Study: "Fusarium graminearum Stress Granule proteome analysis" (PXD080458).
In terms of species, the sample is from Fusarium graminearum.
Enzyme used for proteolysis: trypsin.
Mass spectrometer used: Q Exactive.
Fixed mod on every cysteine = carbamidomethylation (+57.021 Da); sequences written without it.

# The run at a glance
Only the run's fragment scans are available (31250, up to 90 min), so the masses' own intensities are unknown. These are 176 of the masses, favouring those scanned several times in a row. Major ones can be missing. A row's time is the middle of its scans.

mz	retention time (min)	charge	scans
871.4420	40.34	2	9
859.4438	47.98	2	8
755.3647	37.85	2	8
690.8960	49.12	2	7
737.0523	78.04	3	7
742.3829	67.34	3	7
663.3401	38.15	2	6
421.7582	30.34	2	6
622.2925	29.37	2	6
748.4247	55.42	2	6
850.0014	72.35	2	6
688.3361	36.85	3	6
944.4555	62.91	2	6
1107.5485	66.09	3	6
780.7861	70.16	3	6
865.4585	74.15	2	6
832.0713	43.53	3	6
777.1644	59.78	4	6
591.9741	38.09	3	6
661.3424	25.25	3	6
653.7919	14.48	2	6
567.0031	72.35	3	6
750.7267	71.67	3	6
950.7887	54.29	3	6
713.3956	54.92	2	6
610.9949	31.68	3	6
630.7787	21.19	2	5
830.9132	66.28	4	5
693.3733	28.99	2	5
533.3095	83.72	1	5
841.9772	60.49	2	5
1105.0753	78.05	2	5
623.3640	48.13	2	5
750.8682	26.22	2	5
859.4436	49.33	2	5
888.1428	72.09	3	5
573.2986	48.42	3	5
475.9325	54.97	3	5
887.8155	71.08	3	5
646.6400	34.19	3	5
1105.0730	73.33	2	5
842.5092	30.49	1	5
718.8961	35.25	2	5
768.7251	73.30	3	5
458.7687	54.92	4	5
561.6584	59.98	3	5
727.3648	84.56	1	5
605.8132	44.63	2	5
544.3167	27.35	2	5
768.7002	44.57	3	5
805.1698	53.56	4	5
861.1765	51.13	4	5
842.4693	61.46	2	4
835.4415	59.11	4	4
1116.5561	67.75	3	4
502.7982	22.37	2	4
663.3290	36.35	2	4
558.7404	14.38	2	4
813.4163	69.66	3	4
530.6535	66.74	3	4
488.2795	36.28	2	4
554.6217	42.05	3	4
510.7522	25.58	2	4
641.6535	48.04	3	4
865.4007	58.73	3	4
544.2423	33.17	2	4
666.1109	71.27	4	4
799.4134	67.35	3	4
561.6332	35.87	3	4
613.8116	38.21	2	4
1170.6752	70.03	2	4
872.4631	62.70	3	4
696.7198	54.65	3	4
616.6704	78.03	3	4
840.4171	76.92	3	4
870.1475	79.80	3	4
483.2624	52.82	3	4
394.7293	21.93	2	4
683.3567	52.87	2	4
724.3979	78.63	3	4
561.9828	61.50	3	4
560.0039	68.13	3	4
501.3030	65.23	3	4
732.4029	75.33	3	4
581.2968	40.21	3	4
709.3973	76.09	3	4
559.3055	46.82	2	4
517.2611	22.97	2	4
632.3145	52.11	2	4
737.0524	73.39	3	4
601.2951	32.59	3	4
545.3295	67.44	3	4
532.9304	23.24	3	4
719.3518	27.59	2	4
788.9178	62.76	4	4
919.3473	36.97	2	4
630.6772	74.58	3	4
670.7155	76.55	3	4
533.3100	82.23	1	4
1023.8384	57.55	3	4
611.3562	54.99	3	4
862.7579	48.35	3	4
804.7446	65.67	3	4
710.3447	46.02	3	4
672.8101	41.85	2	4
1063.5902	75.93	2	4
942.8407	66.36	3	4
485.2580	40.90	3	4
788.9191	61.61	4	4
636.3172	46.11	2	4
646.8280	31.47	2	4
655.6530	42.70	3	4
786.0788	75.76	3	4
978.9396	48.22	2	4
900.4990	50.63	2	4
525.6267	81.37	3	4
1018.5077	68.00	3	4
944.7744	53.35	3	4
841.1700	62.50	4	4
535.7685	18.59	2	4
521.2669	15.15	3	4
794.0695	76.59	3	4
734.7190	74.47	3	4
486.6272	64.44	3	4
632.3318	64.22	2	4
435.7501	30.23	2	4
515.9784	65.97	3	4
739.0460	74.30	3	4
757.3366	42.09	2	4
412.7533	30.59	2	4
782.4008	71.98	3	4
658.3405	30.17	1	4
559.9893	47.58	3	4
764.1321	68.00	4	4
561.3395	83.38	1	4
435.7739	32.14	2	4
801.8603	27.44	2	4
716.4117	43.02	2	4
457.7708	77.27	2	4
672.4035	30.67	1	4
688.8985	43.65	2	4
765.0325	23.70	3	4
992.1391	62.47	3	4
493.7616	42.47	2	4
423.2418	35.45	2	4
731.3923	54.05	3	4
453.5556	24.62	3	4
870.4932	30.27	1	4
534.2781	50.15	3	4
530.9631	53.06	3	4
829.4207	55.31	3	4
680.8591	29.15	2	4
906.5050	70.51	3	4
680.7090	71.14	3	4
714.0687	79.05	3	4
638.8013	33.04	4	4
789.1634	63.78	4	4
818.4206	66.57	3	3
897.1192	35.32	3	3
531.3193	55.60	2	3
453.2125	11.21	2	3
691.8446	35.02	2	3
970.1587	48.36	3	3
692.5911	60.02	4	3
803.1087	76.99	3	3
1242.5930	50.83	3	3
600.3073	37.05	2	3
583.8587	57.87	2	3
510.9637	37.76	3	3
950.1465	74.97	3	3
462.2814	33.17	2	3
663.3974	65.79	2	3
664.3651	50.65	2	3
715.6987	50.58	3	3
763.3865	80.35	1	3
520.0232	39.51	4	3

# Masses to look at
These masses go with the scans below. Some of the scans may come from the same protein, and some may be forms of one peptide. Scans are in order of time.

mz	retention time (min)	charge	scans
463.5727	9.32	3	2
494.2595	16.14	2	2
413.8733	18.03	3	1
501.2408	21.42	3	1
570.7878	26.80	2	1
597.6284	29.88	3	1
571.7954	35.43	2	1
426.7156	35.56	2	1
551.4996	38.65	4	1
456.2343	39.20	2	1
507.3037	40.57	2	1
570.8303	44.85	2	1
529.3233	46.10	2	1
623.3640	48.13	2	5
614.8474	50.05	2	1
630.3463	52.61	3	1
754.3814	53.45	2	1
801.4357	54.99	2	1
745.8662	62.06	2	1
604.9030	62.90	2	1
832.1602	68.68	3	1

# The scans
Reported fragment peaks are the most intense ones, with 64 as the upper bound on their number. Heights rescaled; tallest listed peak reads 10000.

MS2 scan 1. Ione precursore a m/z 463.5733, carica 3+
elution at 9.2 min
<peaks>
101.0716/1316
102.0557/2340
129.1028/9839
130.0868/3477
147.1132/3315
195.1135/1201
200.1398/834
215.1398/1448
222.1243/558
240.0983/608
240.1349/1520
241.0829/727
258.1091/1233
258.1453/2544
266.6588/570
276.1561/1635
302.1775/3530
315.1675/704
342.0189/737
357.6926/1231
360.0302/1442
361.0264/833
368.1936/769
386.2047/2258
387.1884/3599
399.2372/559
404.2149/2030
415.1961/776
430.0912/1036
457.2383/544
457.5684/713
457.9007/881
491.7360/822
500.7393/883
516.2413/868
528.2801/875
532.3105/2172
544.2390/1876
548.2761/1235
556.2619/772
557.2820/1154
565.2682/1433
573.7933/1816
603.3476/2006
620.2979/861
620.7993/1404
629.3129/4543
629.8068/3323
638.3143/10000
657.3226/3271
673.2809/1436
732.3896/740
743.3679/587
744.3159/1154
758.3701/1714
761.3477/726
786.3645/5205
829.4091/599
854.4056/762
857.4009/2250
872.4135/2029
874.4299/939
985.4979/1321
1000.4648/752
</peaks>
Potential peptides:
  IEREEEAKQEK: 0.99
From: D-serine dehydratase (MDCFG202_LOCUS307033, A0A9N8RFG1, Gibberella zeae)
Fragment annotation: y1 +K at 147.1132; y2 +E at 276.1561; y3 +Q at 404.2149; y4 +K at 532.3105; y4++ at 266.6588; y5 +A at 603.3476; y5++ at 302.1775; y6 +E at 732.3896; y9++ +REE at 573.7933; y10++ +E at 638.3143; b3 +IER at 399.2372; b4 +E at 528.2801; b5 +E at 657.3226; b6 +E at 786.3645; b7 +A at 857.4009; b8 +K at 985.4979; b9++ +Q at 557.2820; y1-H2O at 129.1028; y1-NH3 at 130.0868; y2-H2O at 258.1453; y3-H2O at 386.2047; y3-NH3 at 387.1884; y6-H2O++ at 357.6926; y10-H2O++ at 629.3129; y10-NH3++ at 629.8068; b9-H2O++ at 548.2761; a2 at 215.1398; a6 at 758.3701; a7 at 829.4091; prec-H2O+++ at 457.5684; prec-NH3+++ at 457.9007; int(AK) at 200.1398; int(QE-H2O) at 240.0983; int(QE) at 258.1091; int(ERE) at 415.1961; int(EAKQ) at 457.2383; int(EREE) at 544.2390; imm. Q at 101.0716; imm. E at 102.0557

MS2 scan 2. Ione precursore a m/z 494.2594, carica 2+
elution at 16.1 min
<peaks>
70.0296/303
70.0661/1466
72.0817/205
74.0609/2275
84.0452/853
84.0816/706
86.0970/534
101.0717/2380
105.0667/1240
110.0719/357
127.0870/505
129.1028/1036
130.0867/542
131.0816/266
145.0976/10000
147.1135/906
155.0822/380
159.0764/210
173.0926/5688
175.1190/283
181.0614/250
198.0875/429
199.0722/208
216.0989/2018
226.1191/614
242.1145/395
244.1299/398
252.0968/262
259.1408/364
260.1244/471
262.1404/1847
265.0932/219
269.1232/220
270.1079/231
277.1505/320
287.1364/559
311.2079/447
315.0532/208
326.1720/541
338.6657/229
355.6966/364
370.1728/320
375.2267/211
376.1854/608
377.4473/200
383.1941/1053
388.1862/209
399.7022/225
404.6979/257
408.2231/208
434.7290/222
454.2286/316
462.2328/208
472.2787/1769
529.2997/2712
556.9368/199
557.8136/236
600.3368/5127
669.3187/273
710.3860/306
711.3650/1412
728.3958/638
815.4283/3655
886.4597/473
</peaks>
Potential peptides:
  TASQAGPLDK: 0.99
From: Adenylate kinase active site lid domain-containing protein (MDCFG202_LOCUS97517, A0A8H3KNC1, Gibberella zeae)
Fragment annotation: y1 +K at 147.1135; y2 +D at 262.1404; y3 +L at 375.2267; y4 +P at 472.2787; y5 +G at 529.2997; y6 +A at 600.3368; y7 +Q at 728.3958; y8 +S at 815.4283; y9 +A at 886.4597; b2 +TA at 173.0926; b3 +S at 260.1244; b4 +Q at 388.1862; y1-H2O at 129.1028; y1-NH3 at 130.0867; y2-H2O at 244.1299; y7-H2O at 710.3860; y7-NH3 at 711.3650; y7-H2O++ at 355.6966; y8-NH3++ at 399.7022; y9-H2O++ at 434.7290; b2-H2O at 155.0822; b3-H2O at 242.1145; b4-H2O at 370.1728; a1 at 74.0609; a2 at 145.0976; int(AS-CO) at 131.0816; int(AS) at 159.0764; int(SQ-H2O) at 198.0875; int(SQ) at 216.0989; int(AGP) at 226.1191; int(ASQ-H2O) at 269.1232; int(ASQ) at 287.1364; int(PLD) at 326.1720; int(GPLD) at 383.1941; imm. P at 70.0661; imm. Q-NH3 at 84.0452; imm. K-NH3 at 84.0816; imm. L/I at 86.0970; imm. Q at 101.0717

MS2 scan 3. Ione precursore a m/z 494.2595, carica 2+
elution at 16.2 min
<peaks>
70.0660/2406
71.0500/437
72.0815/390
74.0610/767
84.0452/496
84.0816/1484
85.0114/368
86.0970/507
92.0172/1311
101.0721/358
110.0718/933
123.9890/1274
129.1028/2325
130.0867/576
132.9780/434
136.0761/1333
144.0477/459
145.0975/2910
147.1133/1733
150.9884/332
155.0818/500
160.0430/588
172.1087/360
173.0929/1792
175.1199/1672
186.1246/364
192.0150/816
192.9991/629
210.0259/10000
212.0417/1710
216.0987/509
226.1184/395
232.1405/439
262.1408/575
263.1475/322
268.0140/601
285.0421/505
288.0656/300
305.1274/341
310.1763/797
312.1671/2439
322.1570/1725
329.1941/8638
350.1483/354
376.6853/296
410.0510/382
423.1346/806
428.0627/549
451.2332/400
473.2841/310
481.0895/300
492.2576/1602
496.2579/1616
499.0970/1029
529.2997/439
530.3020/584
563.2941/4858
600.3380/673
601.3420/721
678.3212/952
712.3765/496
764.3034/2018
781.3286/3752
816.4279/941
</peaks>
The same precursor as scan 2 and at about the same time. The peaks in common include that scan's b2, y1, y2, y5 and y6.
Potential peptides:
  TASQAGPLDK: 0.98
From: Adenylate kinase active site lid domain-containing protein (MDCFG202_LOCUS97517, A0A8H3KNC1, Gibberella zeae)
Fragment annotation: y1 +K at 147.1133; y2 +D at 262.1408; y5 +GPL at 529.2997; y6 +A at 600.3380; b2 +TA at 173.0929; y1-H2O at 129.1028; y1-NH3 at 130.0867; b2-H2O at 155.0818; a1 at 74.0610; a2 at 145.0975; imm. P at 70.0660; imm. Q-NH3 at 84.0452; imm. K-NH3 at 84.0816; imm. L/I at 86.0970; imm. Q at 101.0721

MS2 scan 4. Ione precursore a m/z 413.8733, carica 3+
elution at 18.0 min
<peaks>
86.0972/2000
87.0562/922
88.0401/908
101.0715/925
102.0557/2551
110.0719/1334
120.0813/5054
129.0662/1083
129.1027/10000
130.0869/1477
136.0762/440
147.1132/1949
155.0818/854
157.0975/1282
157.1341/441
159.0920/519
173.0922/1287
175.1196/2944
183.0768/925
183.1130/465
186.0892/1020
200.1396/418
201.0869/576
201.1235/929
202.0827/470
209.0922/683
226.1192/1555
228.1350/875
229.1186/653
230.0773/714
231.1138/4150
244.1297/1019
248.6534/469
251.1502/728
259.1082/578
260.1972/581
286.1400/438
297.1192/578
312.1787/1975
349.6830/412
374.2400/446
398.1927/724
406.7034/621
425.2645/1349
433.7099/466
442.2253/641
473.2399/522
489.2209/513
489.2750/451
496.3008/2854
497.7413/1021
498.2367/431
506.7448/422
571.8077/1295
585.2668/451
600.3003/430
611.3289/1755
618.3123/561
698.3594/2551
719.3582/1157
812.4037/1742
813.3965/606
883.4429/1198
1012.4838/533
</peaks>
Potential peptides:
  AGVEANSDALHR: 0.99
From: D-serine dehydratase (MDCFG202_LOCUS307033, A0A9N8RFG1, Gibberella zeae)
Fragment annotation: y1 +R at 175.1196; y2 +H at 312.1787; y3 +L at 425.2645; y4 +A at 496.3008; y4++ at 248.6534; y5 +D at 611.3289; y6 +S at 698.3594; y6++ at 349.6830; y7 +N at 812.4037; y7++ at 406.7034; y8 +A at 883.4429; y8++ at 442.2253; y9 +E at 1012.4838; y9++ at 506.7448; b2 +AG at 129.0662; b3 +V at 228.1350; y7-NH3++ at 398.1927; y8-NH3++ at 433.7099; y9-H2O++ at 497.7413; y9-NH3++ at 498.2367; a2 at 101.0715; a3 at 200.1396; int(GVE) at 286.1400; imm. L/I at 86.0972; imm. N at 87.0562; imm. D at 88.0401; imm. E at 102.0557; imm. H at 110.0719

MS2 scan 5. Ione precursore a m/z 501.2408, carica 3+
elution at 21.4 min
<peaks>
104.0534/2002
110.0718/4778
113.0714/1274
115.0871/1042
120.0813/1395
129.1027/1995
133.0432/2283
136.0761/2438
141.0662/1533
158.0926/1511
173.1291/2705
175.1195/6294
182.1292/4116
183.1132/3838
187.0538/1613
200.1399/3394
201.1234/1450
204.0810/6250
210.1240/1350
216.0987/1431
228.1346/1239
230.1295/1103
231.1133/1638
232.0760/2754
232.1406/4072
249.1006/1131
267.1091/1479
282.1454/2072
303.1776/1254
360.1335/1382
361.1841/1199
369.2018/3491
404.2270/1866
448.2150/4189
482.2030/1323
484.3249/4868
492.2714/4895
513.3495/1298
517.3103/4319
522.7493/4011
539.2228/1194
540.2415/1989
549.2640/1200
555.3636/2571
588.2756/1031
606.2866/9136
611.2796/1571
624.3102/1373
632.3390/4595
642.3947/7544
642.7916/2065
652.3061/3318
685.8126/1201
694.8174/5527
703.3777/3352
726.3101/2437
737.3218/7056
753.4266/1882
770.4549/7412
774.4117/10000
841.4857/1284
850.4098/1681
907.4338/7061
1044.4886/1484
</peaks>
Potential peptides:
  LSQEHGIMGTSEGR: 0.99
From: D-serine dehydratase (MDCFG202_LOCUS307033, A0A9N8RFG1, Gibberella zeae)
Fragment annotation: y1 +R at 175.1195; y2 +G at 232.1406; y3 +E at 361.1841; y4 +S at 448.2150; y5 +T at 549.2640; y6 +G at 606.2866; y7 +M at 737.3218; y8 +I at 850.4098; y9 +G at 907.4338; y10 +H at 1044.4886; y10++ at 522.7493; y13++ +SQE at 694.8174; b2 +LS at 201.1234; b6 at 652.3061; y1-NH3 at 158.0926; y4-NH3++ at 216.0987; y6-H2O at 588.2756; y12-NH3++ at 642.7916; y13-H2O++ at 685.8126; b2-H2O at 183.1132; a2 at 173.1291; a6 at 624.3102; int(EH-H2O) at 249.1006; int(EH) at 267.1091; int(SQEH) at 482.2030; imm. M at 104.0534; imm. H at 110.0718

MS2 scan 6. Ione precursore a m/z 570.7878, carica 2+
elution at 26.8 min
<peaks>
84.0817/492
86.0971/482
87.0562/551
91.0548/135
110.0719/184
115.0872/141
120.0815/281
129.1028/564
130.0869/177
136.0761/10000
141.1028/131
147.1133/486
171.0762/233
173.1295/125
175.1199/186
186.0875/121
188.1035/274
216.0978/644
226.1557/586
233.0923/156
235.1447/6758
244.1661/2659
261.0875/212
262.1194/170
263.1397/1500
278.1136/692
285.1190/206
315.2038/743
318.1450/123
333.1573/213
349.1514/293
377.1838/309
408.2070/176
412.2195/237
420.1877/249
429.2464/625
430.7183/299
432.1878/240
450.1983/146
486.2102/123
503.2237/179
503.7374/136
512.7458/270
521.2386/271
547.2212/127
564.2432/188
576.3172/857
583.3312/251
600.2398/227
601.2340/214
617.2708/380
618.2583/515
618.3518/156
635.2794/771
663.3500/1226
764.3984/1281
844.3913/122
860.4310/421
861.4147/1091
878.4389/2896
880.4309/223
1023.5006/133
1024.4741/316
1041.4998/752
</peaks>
Potential peptides:
  VYNTSFNAPK: 0.99
From: Adenylate kinase active site lid domain-containing protein (MDCFG202_LOCUS97517, A0A8H3KNC1, Gibberella zeae)
Fragment annotation: y1 +K at 147.1133; y2 +P at 244.1661; y3 +A at 315.2038; y4 +N at 429.2464; y5 +F at 576.3172; y6 +S at 663.3500; y7 +T at 764.3984; y8 +N at 878.4389; y9 +Y at 1041.4998; b2 +VY at 263.1397; b3 +N at 377.1838; y1-H2O at 129.1028; y1-NH3 at 130.0869; y2-H2O at 226.1557; y4-NH3 at 412.2195; y8-H2O at 860.4310; y8-NH3 at 861.4147; y8-H2O++ at 430.7183; y9-H2O at 1023.5006; y9-NH3 at 1024.4741; y9-NH3++ at 512.7458; a2 at 235.1447; int(NA) at 186.0875; int(NT-CO) at 188.1035; int(NT) at 216.0978; int(FN) at 262.1194; int(YN) at 278.1136; int(FNA) at 333.1573; int(SFN) at 349.1514; int(SFNA) at 420.1877; int(NTSF) at 450.1983; imm. K-NH3 at 84.0817; imm. N at 87.0562; imm. F at 120.0815; imm. Y at 136.0761

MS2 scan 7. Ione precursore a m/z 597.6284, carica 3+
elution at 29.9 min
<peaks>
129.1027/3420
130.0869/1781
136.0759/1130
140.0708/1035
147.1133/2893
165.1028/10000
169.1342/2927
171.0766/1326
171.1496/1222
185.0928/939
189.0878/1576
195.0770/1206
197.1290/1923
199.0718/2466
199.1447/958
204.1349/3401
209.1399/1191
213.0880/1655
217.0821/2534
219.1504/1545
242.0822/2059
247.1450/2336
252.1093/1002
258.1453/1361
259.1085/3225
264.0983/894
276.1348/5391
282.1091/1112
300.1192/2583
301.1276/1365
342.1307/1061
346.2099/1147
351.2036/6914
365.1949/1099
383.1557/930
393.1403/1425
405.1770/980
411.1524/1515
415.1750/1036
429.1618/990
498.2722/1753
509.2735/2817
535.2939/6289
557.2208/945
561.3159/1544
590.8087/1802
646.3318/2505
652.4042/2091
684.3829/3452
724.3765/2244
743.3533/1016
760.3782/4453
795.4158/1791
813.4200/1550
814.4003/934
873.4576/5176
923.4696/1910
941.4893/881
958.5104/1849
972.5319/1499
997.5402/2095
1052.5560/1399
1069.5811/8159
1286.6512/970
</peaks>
Potential peptides:
  FQETSEPVLNHYAQK: 0.99
From: Adenylate kinase active site lid domain-containing protein (MDCFG202_LOCUS97517, A0A8H3KNC1, Gibberella zeae)
Fragment annotation: y1 +K at 147.1133; y3 +AQ at 346.2099; y4 +Y at 509.2735; y5 +H at 646.3318; y6 +N at 760.3782; y7 +L at 873.4576; y8 +V at 972.5319; y9 +P at 1069.5811; y9++ at 535.2939; b2 +FQ at 276.1348; b3 +E at 405.1770; y1-H2O at 129.1027; y1-NH3 at 130.0869; y2-NH3 at 258.1453; y6-NH3 at 743.3533; y9-NH3 at 1052.5560; y10-H2O++ at 590.8087; b2-NH3 at 259.1085; int(LNH) at 365.1949; int(NHY) at 415.1750; int(PVLNH) at 561.3159; int(PVLNHY) at 724.3765; imm. Y at 136.0759

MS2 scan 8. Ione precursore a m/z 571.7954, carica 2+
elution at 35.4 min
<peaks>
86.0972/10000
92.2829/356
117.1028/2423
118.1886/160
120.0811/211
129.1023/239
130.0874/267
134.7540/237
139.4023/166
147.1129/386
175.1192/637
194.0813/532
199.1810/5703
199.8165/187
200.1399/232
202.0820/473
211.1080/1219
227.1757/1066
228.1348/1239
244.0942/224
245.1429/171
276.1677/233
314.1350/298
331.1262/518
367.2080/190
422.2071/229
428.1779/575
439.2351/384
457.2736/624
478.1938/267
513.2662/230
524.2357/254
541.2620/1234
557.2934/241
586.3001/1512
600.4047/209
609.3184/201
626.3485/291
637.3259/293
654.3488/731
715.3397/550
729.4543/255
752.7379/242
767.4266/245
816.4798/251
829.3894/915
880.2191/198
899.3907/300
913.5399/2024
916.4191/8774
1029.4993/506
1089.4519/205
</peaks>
Potential peptides:
  LISNEFYTR: 0.99
From: Adenylate kinase active site lid domain-containing protein (MDCFG202_LOCUS97517, A0A8H3KNC1, Gibberella zeae)
Fragment annotation: y1 +R at 175.1192; y2 +T at 276.1677; y3 +Y at 439.2351; y4 +F at 586.3001; y5 +E at 715.3397; y6 +N at 829.3894; y7 +S at 916.4191; y8 +I at 1029.4993; b2 +LI at 227.1757; b5 +SNE at 557.2934; y3-NH3 at 422.2071; y7-NH3 at 899.3907; a2 at 199.1810; int(SN) at 202.0820; int(NE) at 244.0942; int(SNE) at 331.1262; int(SNEF) at 478.1938; imm. L/I at 86.0972; imm. F at 120.0811
Another precursor seems to contribute: VQPSENLIIK (2+, m/z 570.83): y1 at 147.1129; b2 at 228.1348; b5 at 541.2620; y5 at 600.4047; y6 at 729.4543; y7 at 816.4798; y8 at 913.5399

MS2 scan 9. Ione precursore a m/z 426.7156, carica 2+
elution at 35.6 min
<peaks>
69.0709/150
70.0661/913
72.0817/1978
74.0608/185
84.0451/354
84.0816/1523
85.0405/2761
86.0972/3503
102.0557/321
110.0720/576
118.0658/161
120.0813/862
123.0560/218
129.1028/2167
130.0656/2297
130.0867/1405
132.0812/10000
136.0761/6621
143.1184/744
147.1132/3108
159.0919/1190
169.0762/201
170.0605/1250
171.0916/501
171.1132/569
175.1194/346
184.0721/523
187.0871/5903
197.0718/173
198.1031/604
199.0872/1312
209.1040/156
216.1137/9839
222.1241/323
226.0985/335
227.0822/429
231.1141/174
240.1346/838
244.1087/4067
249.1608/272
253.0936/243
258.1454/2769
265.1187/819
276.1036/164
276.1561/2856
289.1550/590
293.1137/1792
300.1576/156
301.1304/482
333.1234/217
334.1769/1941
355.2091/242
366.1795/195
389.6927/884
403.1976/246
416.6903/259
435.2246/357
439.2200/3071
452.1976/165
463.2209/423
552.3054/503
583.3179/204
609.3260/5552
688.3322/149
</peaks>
Potential peptides:
  GWGLYEK: 0.99
From: D-serine dehydratase (MDCFG202_LOCUS307033, A0A9N8RFG1, Gibberella zeae)
Fragment annotation: y1 +K at 147.1132; y2 +E at 276.1561; y3 +Y at 439.2200; y4 +L at 552.3054; y5 +G at 609.3260; b2 +GW at 244.1087; b3 +G at 301.1304; y1-H2O at 129.1028; y1-NH3 at 130.0867; y2-H2O at 258.1454; y6-NH3++ at 389.6927; b2-H2O at 226.0985; a2 at 216.1137; int(GL-CO) at 143.1184; int(GL) at 171.1132; int(YE-CO) at 265.1187; int(YE) at 293.1137; int(GLY) at 334.1769; int(GLYE) at 463.2209; imm. E-H2O at 84.0451; imm. K-NH3 at 84.0816; imm. L/I at 86.0972; imm. E at 102.0557; imm. Y at 136.0761; imm. W at 159.0919

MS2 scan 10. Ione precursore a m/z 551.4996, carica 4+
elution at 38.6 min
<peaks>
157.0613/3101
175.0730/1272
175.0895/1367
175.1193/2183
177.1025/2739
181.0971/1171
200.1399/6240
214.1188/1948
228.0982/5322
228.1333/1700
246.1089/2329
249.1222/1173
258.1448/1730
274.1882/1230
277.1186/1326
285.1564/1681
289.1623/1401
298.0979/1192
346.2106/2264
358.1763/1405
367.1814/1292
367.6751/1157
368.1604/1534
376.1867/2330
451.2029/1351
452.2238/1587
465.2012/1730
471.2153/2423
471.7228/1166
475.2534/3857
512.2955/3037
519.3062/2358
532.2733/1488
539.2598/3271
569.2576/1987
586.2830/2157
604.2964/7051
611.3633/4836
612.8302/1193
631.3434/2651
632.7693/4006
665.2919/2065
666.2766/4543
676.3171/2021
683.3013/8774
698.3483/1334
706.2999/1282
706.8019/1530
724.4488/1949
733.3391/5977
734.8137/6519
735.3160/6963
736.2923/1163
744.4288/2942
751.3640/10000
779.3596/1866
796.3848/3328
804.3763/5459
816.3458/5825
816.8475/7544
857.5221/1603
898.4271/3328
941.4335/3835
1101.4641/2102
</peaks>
Potential peptides:
  SSAVNIYGFYCHAGHSYGGR: 0.99
From: D-serine dehydratase (MDCFG202_LOCUS307033, A0A9N8RFG1, Gibberella zeae)
Fragment annotation: y1 +R at 175.1193; y3 +GG at 289.1623; y4 +Y at 452.2238; y5 +S at 539.2598; y6 +H at 676.3171; y7 +G at 733.3391; y8 +A at 804.3763; y9 +H at 941.4335; y10 +C at 1101.4641; y11++ +Y at 632.7693; y12++ +F at 706.2999; y13++ +G at 734.8137; y14++ +Y at 816.3458; b2 +SS at 175.0730; b3 +A at 246.1089; b2-H2O at 157.0613; b3-H2O at 228.0982; int(SAV) at 258.1448; int(AVN) at 285.1564; int(YGF) at 368.1604; y12++ iso1 at 706.8019; y13++ iso1 at 735.3160; y14++ iso1 at 816.8475

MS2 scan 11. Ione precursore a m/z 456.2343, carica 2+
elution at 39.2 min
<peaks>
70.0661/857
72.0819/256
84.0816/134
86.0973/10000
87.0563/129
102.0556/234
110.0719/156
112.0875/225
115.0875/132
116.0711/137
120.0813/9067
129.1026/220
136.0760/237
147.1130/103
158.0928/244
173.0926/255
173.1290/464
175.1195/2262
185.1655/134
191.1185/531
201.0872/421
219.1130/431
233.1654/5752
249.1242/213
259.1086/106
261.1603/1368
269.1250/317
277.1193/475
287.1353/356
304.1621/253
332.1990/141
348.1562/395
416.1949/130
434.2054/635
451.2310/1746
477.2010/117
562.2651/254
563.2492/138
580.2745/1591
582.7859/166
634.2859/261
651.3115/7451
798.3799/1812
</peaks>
Potential peptides:
  LFAEFER: 0.99
From: Adenylate kinase active site lid domain-containing protein (MDCFG202_LOCUS97517, A0A8H3KNC1, Gibberella zeae)
Fragment annotation: y1 +R at 175.1195; y2 +E at 304.1621; y3 +F at 451.2310; y4 +E at 580.2745; y5 +A at 651.3115; y6 +F at 798.3799; b2 +LF at 261.1603; b3 +A at 332.1990; y1-NH3 at 158.0928; y2-NH3 at 287.1353; y3-NH3 at 434.2054; y4-H2O at 562.2651; y4-NH3 at 563.2492; y5-NH3 at 634.2859; a2 at 233.1654; int(AE-CO) at 173.0926; int(FA-CO) at 191.1185; int(AE) at 201.0872; int(FA) at 219.1130; int(EF-CO) at 249.1242; int(EF-H2O) at 259.1086; int(EF) at 277.1193; int(FAE) at 348.1562; int(AEFE) at 477.2010; imm. L/I at 86.0973; imm. E at 102.0556; imm. R-NH3 at 112.0875; imm. F at 120.0813

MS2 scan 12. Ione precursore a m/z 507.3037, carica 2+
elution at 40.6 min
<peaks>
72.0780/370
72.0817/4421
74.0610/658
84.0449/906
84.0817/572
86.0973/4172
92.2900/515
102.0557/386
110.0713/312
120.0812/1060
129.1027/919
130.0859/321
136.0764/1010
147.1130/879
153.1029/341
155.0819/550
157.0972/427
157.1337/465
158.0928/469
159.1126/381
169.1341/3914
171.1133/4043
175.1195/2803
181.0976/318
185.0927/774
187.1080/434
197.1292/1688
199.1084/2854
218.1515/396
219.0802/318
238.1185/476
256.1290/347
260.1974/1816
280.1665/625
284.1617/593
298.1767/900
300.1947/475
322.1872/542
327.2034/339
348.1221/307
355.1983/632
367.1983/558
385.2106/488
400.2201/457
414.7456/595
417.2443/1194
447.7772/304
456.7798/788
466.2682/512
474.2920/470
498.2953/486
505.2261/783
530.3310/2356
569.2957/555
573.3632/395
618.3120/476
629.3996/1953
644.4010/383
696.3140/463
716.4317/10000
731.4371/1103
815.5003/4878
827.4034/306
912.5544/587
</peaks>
Potential peptides:
  TPVSVILER: 0.99
From: Adenylate kinase active site lid domain-containing protein (MDCFG202_LOCUS97517, A0A8H3KNC1, Gibberella zeae)
Fragment annotation: y1 +R at 175.1195; y3 +LE at 417.2443; y4 +I at 530.3310; y5 +V at 629.3996; y6 +S at 716.4317; y7 +V at 815.5003; y8 +P at 912.5544; y8++ at 456.7798; b2 +TP at 199.1084; b3 +V at 298.1767; b4 +S at 385.2106; y1-NH3 at 158.0928; y3-NH3 at 400.2201; y8-H2O++ at 447.7772; b2-H2O at 181.0976; b3-H2O at 280.1665; b4-H2O at 367.1983; b5-H2O at 466.2682; a1 at 74.0610; a2 at 171.1133; prec-H2O++ at 498.2953; int(VS-CO) at 159.1126; int(PV-CO) at 169.1341; int(VS) at 187.1080; int(PV) at 197.1292; int(PVS) at 284.1617; int(SVI) at 300.1947; imm. V at 72.0817; imm. E-H2O at 84.0449; imm. L/I at 86.0973; imm. E at 102.0557

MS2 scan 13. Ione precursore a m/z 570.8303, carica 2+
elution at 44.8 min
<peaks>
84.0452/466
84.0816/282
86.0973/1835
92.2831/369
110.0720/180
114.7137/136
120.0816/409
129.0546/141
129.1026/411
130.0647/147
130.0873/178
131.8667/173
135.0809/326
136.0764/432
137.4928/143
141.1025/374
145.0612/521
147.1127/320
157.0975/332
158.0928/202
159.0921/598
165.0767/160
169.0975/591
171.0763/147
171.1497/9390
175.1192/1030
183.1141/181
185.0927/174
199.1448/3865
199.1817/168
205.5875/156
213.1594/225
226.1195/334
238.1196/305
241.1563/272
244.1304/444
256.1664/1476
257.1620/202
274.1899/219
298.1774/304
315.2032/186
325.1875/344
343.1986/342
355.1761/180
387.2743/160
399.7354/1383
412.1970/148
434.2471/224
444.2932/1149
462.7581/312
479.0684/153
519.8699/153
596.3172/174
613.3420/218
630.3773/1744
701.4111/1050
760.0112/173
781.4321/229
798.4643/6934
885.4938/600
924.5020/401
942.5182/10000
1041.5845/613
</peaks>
Potential peptides:
  VVGSPAWGLVR: 0.99
From: D-serine dehydratase (MDCFG202_LOCUS307033, A0A9N8RFG1, Gibberella zeae)
Fragment annotation: y1 +R at 175.1192; y2 +V at 274.1899; y3 +L at 387.2743; y4 +G at 444.2932; y5 +W at 630.3773; y6 +A at 701.4111; y7 +P at 798.4643; y7++ at 399.7354; y8 +S at 885.4938; y9 +G at 942.5182; y10 +V at 1041.5845; b2 +VV at 199.1448; b3 +G at 256.1664; b4 +S at 343.1986; y1-NH3 at 158.0928; y2-NH3 at 257.1620; y5-NH3 at 613.3420; y7-NH3 at 781.4321; y8-H2O++ at 434.2471; y9-H2O at 924.5020; y9-H2O++ at 462.7581; b4-H2O at 325.1875; a2 at 171.1497; a4 at 315.2032; int(VG-CO) at 129.1026; int(PA-CO) at 141.1025; int(GS) at 145.0612; int(VG) at 157.0975; int(PA) at 169.0975; int(SP) at 185.0927; int(LV) at 213.1594; int(VGS-H2O) at 226.1195; int(VGS) at 244.1304; int(PAW) at 355.1761; int(PAWG) at 412.1970; imm. L/I at 86.0973; imm. W at 159.0921

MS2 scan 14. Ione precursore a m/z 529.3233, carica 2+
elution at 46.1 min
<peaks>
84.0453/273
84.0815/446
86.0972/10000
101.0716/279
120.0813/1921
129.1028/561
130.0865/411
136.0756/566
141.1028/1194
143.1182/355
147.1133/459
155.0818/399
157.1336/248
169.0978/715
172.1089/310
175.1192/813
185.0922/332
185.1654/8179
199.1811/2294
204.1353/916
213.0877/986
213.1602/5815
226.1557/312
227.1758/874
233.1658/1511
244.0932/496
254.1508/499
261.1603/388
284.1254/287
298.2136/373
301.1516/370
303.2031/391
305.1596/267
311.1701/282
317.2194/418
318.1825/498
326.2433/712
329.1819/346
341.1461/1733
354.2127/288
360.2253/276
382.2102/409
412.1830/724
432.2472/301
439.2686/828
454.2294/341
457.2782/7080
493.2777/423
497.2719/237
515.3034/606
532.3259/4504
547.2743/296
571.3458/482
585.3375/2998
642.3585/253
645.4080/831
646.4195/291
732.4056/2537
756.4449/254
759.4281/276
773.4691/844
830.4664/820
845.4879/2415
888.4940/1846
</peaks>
Potential peptides:
  VILFGAPGVGK: 0.99
From: Adenylate kinase active site lid domain-containing protein (MDCFG202_LOCUS97517, A0A8H3KNC1, Gibberella zeae)
Fragment annotation: y1 +K at 147.1133; y2 +G at 204.1353; y3 +V at 303.2031; y4 +G at 360.2253; y5 +P at 457.2782; y7 +GA at 585.3375; y8 +F at 732.4056; y9 +L at 845.4879; b2 +VI at 213.1602; b3 +L at 326.2433; y1-H2O at 129.1028; y1-NH3 at 130.0865; a2 at 185.1654; int(PG) at 155.0818; int(IL-CO) at 199.1811; int(IL) at 227.1758; int(LF-CO) at 233.1658; int(PGV) at 254.1508; int(LF) at 261.1603; int(PGVG) at 311.1701; int(LFG) at 318.1825; imm. K-NH3 at 84.0815; imm. L/I at 86.0972; imm. F at 120.0813
Another precursor seems to contribute: APDQIPLFR (2+, m/z 528.80): b2 at 169.0978; y1 at 175.1192; b3 at 284.1254; b4 at 412.1830; y4 at 532.3259; y5 at 645.4080; y6 at 773.4691; y7 at 888.4940

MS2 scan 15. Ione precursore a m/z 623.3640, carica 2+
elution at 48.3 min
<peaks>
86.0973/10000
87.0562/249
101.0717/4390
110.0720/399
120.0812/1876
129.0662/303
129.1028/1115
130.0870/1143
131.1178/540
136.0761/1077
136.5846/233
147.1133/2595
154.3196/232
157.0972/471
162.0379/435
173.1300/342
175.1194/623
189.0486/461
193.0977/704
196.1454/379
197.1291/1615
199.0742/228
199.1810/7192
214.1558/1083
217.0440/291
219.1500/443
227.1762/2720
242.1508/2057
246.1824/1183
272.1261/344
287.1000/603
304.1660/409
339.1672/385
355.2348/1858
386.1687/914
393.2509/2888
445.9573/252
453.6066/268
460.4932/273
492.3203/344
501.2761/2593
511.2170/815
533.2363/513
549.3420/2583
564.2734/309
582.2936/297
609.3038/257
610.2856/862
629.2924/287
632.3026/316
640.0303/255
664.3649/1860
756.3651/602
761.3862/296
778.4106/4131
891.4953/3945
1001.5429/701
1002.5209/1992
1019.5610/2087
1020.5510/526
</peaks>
Potential peptides: no reliable match

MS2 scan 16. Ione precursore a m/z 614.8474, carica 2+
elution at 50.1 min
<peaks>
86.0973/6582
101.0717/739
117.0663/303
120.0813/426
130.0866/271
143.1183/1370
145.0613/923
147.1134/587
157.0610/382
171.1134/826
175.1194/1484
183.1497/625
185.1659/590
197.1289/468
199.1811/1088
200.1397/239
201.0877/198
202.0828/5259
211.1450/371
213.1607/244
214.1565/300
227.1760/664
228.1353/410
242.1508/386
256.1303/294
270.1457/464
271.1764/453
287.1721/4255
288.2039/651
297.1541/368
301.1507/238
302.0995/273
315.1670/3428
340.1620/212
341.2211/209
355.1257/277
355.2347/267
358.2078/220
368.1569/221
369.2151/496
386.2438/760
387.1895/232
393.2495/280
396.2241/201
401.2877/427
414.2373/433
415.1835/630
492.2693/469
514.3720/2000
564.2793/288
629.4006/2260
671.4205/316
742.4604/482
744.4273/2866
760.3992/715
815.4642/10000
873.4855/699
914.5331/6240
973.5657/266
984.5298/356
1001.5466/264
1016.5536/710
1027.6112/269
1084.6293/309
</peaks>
Potential peptides:
  SGGLVADDLILR: 0.99
From: Adenylate kinase active site lid domain-containing protein (MDCFG202_LOCUS97517, A0A8H3KNC1, Gibberella zeae)
Fragment annotation: y1 +R at 175.1194; y2 +L at 288.2039; y3 +I at 401.2877; y4 +L at 514.3720; y5 +D at 629.4006; y6 +D at 744.4273; y7 +A at 815.4642; y8 +V at 914.5331; y9 +L at 1027.6112; y10 +G at 1084.6293; b2 +SG at 145.0613; b3 +G at 202.0828; b4 +L at 315.1670; b5 +V at 414.2373; y2-NH3 at 271.1764; b4-H2O at 297.1541; b5-H2O at 396.2241; a2 at 117.0663; a4 at 287.1721; a5 at 386.2438; int(GL-CO) at 143.1183; int(GL) at 171.1134; int(LV-CO) at 185.1659; int(LI-CO) at 199.1811; int(LV) at 213.1607; int(LI) at 227.1760; int(GGL) at 228.1353; int(ADD) at 302.0995; int(GLVA) at 341.2211; int(ADDL) at 415.1835; imm. L/I at 86.0973

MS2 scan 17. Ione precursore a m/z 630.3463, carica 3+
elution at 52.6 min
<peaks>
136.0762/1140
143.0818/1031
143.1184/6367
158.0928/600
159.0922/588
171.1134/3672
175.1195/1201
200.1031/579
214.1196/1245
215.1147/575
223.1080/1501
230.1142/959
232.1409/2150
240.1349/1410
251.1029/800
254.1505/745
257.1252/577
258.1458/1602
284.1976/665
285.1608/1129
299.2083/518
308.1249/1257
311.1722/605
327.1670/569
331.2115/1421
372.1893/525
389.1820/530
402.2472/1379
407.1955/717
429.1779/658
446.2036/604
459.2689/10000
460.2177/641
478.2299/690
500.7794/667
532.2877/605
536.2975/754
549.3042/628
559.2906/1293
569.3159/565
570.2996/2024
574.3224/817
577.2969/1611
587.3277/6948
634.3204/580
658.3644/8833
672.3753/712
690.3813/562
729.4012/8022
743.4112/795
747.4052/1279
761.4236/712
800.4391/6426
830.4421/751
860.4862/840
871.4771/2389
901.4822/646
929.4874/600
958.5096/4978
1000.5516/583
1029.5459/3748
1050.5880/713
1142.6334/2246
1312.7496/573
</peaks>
Potential peptides:
  AVSYGVGILASAAAAQGAVGR: 0.99
From: D-serine dehydratase (MDCFG202_LOCUS307033, A0A9N8RFG1, Gibberella zeae)
Fragment annotation: y1 +R at 175.1195; y2 +G at 232.1409; y3 +V at 331.2115; y4 +A at 402.2472; y5 +G at 459.2689; y6 +Q at 587.3277; y7 +A at 658.3644; y8 +A at 729.4012; y9 +A at 800.4391; y10 +A at 871.4771; y11 +S at 958.5096; y12 +A at 1029.5459; y13 +L at 1142.6334; b2 +AV at 171.1134; b3 +S at 258.1458; b5 +YG at 478.2299; b6 +V at 577.2969; b7 +G at 634.3204; b8 +I at 747.4052; b9 +L at 860.4862; y1-NH3 at 158.0928; y2-NH3 at 215.1147; y6-NH3 at 570.2996; b3-H2O at 240.1349; b5-H2O at 460.2177; b6-H2O at 559.2906; b11-H2O at 1000.5516; a2 at 143.1184; a6 at 549.3042; int(AA) at 143.0818; int(AQ) at 200.1031; int(GVG) at 214.1196; int(SY-CO) at 223.1080; int(ASA) at 230.1142; int(SY) at 251.1029; int(AQG) at 257.1252; int(GIL) at 284.1976; int(SYG) at 308.1249; int(VSYG) at 407.1955; imm. Y at 136.0762

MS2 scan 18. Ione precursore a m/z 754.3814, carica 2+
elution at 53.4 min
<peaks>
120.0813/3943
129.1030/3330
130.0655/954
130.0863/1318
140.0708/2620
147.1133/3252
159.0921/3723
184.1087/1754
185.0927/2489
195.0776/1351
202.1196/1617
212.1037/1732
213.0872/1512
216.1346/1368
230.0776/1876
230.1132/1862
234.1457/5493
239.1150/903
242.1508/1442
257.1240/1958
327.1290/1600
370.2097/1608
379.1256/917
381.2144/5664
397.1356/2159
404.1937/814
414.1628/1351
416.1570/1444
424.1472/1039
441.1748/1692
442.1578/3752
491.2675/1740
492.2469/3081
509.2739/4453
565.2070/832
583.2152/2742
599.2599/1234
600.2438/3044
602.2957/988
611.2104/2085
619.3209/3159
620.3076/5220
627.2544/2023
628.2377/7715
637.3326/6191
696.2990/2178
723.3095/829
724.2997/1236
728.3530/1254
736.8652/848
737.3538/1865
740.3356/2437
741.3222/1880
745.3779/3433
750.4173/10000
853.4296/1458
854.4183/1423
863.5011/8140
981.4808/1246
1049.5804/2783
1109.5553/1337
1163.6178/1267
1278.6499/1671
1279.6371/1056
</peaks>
Potential peptides:
  QTDNWLIQQFSK: 0.99
From: D-serine dehydratase (MDCFG202_LOCUS307033, A0A9N8RFG1, Gibberella zeae)
Fragment annotation: y1 +K at 147.1133; y2 +S at 234.1457; y3 +F at 381.2144; y4 +Q at 509.2739; y5 +Q at 637.3326; y6 +I at 750.4173; y7 +L at 863.5011; y8 +W at 1049.5804; y9 +N at 1163.6178; y10 +D at 1278.6499; b2 +QT at 230.1132; y1-H2O at 129.1030; y1-NH3 at 130.0863; y2-H2O at 216.1346; y4-H2O at 491.2675; y4-NH3 at 492.2469; y5-H2O at 619.3209; y5-NH3 at 620.3076; b2-H2O at 212.1037; b2-NH3 at 213.0872; b3-H2O at 327.1290; b4-H2O at 441.1748; b4-NH3 at 442.1578; b5-H2O at 627.2544; b5-NH3 at 628.2377; b6-H2O at 740.3356; b6-NH3 at 741.3222; b7-H2O at 853.4296; b8-H2O at 981.4808; a2 at 202.1196; prec-H2O++ at 745.3779; int(DN) at 230.0776; int(IQ) at 242.1508; int(QQ) at 257.1240; int(IQQ) at 370.2097; int(QQF) at 404.1937; int(DNW) at 416.1570; imm. F at 120.0813; imm. W at 159.0921

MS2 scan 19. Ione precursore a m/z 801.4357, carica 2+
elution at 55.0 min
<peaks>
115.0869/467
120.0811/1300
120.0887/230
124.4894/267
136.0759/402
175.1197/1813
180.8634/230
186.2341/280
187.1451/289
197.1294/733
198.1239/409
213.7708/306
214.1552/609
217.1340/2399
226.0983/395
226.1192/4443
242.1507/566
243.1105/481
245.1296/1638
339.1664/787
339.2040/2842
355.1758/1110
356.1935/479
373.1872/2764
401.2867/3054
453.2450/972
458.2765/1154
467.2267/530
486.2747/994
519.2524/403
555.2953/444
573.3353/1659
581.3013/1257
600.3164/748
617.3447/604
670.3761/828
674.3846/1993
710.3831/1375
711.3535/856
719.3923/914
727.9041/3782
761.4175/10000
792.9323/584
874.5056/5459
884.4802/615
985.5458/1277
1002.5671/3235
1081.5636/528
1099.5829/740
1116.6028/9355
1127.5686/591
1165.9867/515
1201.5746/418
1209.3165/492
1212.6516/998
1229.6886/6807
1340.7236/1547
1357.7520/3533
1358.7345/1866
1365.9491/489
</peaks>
Potential peptides:
  FPQLNQISTGDLLR: 0.99
From: Adenylate kinase active site lid domain-containing protein (MDCFG202_LOCUS97517, A0A8H3KNC1, Gibberella zeae)
Fragment annotation: y1 +R at 175.1197; y3 +LL at 401.2867; y5 +GD at 573.3353; y6 +T at 674.3846; y7 +S at 761.4175; y8 +I at 874.5056; y9 +Q at 1002.5671; y10 +N at 1116.6028; y11 +L at 1229.6886; y12 +Q at 1357.7520; y13++ +P at 727.9041; b2 +FP at 245.1296; b3 +Q at 373.1872; b4 +L at 486.2747; b5 +N at 600.3164; b11 at 1201.5746; y9-NH3 at 985.5458; y10-NH3 at 1099.5829; y11-NH3 at 1212.6516; y12-NH3 at 1340.7236; y12-H2O++ at 670.3761; y13-NH3++ at 719.3923; b3-H2O at 355.1758; b6-NH3 at 711.3535; a2 at 217.1340; a4 at 458.2765; prec-NH3++ at 792.9323; int(PQ-CO) at 198.1239; int(QL-CO) at 214.1552; int(PQ) at 226.1192; int(QL) at 242.1507; int(NQ) at 243.1105; int(PQL) at 339.2040; int(QLN) at 356.1935; int(PQLN) at 453.2450; imm. F at 120.0811

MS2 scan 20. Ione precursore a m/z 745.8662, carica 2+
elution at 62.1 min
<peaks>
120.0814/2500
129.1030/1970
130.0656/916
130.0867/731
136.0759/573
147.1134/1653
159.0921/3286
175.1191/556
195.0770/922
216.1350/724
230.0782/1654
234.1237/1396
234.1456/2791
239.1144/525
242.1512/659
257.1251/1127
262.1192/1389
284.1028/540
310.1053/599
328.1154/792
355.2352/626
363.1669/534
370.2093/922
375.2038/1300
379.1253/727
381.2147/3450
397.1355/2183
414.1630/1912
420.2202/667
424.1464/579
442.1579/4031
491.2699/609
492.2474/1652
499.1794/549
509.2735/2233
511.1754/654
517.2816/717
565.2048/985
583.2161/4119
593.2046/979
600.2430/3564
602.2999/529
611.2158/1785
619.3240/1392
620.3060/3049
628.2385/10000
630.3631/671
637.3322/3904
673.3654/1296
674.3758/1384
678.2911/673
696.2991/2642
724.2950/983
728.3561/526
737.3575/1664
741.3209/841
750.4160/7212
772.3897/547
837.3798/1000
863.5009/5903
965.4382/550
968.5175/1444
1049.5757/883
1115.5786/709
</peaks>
Compared with scan 18, this peptide measures about 17.03 Da lighter. Shared peaks include scan 18's y1, y2, y3, y4, y5, y6, y7 and y8.
Potential peptides:
  (pyro)-QTDNWLIQQFSK: 0.99
From: D-serine dehydratase (MDCFG202_LOCUS307033, A0A9N8RFG1, Gibberella zeae)
Fragment annotation: y1 +K at 147.1134; y2 +S at 234.1456; y3 +F at 381.2147; y4 +Q at 509.2735; y5 +Q at 637.3322; y6 +I at 750.4160; y7 +L at 863.5009; y8 +W at 1049.5757; b3 +(pyro)-QTD at 328.1154; b4 +N at 442.1579; b5 +W at 628.2385; b6 +L at 741.3209; y1-H2O at 129.1030; y1-NH3 at 130.0867; y2-H2O at 216.1350; y4-NH3 at 492.2474; y5-H2O at 619.3240; y5-NH3 at 620.3060; b2-H2O at 195.0770; b3-H2O at 310.1053; b4-H2O at 424.1464; b5-NH3 at 611.2158; b6-NH3 at 724.2950; b7-NH3 at 837.3798; b8-NH3 at 965.4382; a4 at 414.1630; a5 at 600.2430; prec-NH3++ at 737.3575; int(DN) at 230.0782; int(IQ) at 242.1512; int(QQ) at 257.1251; int(LIQ) at 355.2352; int(QFS) at 363.1669; int(IQQ) at 370.2093; int(IQQF) at 517.2816; imm. F at 120.0814; imm. W at 159.0921

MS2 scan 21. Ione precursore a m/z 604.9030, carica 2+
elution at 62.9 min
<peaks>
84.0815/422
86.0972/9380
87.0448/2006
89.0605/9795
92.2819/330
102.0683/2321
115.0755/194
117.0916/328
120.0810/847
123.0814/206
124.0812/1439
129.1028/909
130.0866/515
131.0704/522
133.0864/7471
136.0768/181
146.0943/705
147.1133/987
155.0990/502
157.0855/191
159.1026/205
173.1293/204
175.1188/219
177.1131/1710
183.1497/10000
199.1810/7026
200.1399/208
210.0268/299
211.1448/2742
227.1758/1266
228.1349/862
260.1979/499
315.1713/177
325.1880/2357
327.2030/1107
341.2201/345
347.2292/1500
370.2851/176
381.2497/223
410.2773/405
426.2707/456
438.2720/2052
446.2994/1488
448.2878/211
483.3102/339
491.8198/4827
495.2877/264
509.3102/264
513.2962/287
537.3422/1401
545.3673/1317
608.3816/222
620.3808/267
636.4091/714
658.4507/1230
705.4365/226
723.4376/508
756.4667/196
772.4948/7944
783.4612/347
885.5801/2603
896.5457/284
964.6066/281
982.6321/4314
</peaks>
Potential peptides:
  LIPINLVVSLK: 0.99
From: Adenylate kinase active site lid domain-containing protein (MDCFG202_LOCUS97517, A0A8H3KNC1, Gibberella zeae)
Fragment annotation: y1 +K at 147.1133; y2 +L at 260.1979; y3 +S at 347.2292; y4 +V at 446.2994; y5 +V at 545.3673; y6 +L at 658.4507; y7 +N at 772.4948; y8 +I at 885.5801; y9 +P at 982.6321; y9++ at 491.8198; b2 +LI at 227.1758; y1-H2O at 129.1028; y1-NH3 at 130.0866; y9-NH3++ at 483.3102; a2 at 199.1810; int(IP-CO) at 183.1497; int(IN-CO) at 200.1399; int(IP) at 211.1448; int(IN) at 228.1349; int(PIN) at 325.1880; int(NLV) at 327.2030; int(INL) at 341.2201; int(NLVV) at 426.2707; int(IPIN) at 438.2720; int(PINLV) at 537.3422; int(PINLVV) at 636.4091; imm. K-NH3 at 84.0815; imm. L/I at 86.0972

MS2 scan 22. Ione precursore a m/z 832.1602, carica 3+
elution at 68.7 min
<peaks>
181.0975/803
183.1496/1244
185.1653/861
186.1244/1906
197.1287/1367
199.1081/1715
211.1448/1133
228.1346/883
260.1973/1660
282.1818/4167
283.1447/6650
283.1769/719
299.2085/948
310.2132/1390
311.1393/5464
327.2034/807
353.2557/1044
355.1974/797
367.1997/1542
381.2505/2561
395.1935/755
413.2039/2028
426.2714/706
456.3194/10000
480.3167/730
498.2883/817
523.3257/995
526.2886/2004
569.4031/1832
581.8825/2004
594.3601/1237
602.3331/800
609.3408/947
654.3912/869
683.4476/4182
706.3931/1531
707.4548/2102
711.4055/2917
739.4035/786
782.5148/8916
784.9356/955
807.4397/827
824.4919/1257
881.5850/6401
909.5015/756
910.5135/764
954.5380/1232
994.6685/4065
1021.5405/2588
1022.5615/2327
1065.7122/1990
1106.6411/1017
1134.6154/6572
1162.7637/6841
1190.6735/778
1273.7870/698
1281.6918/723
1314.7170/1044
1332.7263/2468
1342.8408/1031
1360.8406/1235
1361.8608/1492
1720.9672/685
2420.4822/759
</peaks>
Potential peptides:
  YFIGKPISDLPTPALVVNLPVLK: 0.99
From: D-serine dehydratase (MDCFG202_LOCUS307033, A0A9N8RFG1, Gibberella zeae)
Fragment annotation: y2 +LK at 260.1973; y4 +PV at 456.3194; y5 +L at 569.4031; y6 +N at 683.4476; y7 +V at 782.5148; y8 +V at 881.5850; y9 +L at 994.6685; y10 +A at 1065.7122; y11 +P at 1162.7637; y11++ at 581.8825; b2 +YF at 311.1393; b5 +IGK at 609.3408; b6 +P at 706.3931; b9 +ISD at 1021.5405; b10 +L at 1134.6154; b12 +PT at 1332.7263; y13-H2O at 1342.8408; b12-H2O at 1314.7170; b18-H2O++ at 954.5380; a2 at 283.1447; int(PT-H2O) at 181.0975; int(PI-CO) at 183.1496; int(GK) at 186.1244; int(PV) at 197.1287; int(PT) at 199.1081; int(PI) at 211.1448; int(NL) at 228.1346; int(PAL) at 282.1818; int(GKP) at 283.1769; int(IGK) at 299.2085; int(LPV) at 310.2132; int(VNL) at 327.2034; int(PTPA) at 367.1997; int(PALV) at 381.2505; int(PISD) at 413.2039; int(KPIS) at 426.2714; int(PALVV) at 480.3167; int(PISDL) at 526.2886; int(PALVVN) at 594.3601

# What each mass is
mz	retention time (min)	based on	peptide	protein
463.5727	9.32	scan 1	IEREEEAKQEK	D-serine dehydratase (A0A9N8RFG1)
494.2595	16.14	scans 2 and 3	TASQAGPLDK	Adenylate kinase active site lid domain-containing protein (A0A8H3KNC1)
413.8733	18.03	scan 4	AGVEANSDALHR	D-serine dehydratase (A0A9N8RFG1)
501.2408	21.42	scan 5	LSQEHGIMGTSEGR	D-serine dehydratase (A0A9N8RFG1)
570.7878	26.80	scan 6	VYNTSFNAPK	Adenylate kinase active site lid domain-containing protein (A0A8H3KNC1)
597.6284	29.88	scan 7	FQETSEPVLNHYAQK	Adenylate kinase active site lid domain-containing protein (A0A8H3KNC1)
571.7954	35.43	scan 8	LISNEFYTR	Adenylate kinase active site lid domain-containing protein (A0A8H3KNC1)
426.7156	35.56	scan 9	GWGLYEK	D-serine dehydratase (A0A9N8RFG1)
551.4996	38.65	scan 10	SSAVNIYGFYCHAGHSYGGR	D-serine dehydratase (A0A9N8RFG1)
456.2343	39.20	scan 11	LFAEFER	Adenylate kinase active site lid domain-containing protein (A0A8H3KNC1)
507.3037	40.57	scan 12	TPVSVILER	Adenylate kinase active site lid domain-containing protein (A0A8H3KNC1)
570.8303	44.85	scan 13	VVGSPAWGLVR	D-serine dehydratase (A0A9N8RFG1)
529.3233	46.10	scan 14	VILFGAPGVGK	Adenylate kinase active site lid domain-containing protein (A0A8H3KNC1)
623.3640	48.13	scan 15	unlabelled	-
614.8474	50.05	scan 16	SGGLVADDLILR	Adenylate kinase active site lid domain-containing protein (A0A8H3KNC1)
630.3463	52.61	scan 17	AVSYGVGILASAAAAQGAVGR	D-serine dehydratase (A0A9N8RFG1)
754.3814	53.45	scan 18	QTDNWLIQQFSK	D-serine dehydratase (A0A9N8RFG1)
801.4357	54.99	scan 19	FPQLNQISTGDLLR	Adenylate kinase active site lid domain-containing protein (A0A8H3KNC1)
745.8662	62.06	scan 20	(pyro)-QTDNWLIQQFSK	D-serine dehydratase (A0A9N8RFG1)
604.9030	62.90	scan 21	LIPINLVVSLK	Adenylate kinase active site lid domain-containing protein (A0A8H3KNC1)
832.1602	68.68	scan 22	YFIGKPISDLPTPALVVNLPVLK	D-serine dehydratase (A0A9N8RFG1)

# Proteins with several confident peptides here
- Scans 1, 4, 5, 9, 10, 13, 17, 18, 20 and 22: 9 peptides of D-serine dehydratase (MDCFG202_LOCUS307033, A0A9N8RFG1, Gibberella zeae). These scans cover residues 10-32, 156-167, 175-194, 314-338, 517-527, 539-550, 578-584 and 591-611 of its 621 residues.
- Scans 2, 3, 6, 7, 8, 11, 12, 14, 16, 19 and 21: 10 peptides of Adenylate kinase active site lid domain-containing protein (MDCFG202_LOCUS97517, A0A8H3KNC1, Gibberella zeae). These scans cover residues 12-22, 33-46, 65-85, 149-178, 191-200, 230-244 and 262-268 of its 271 residues.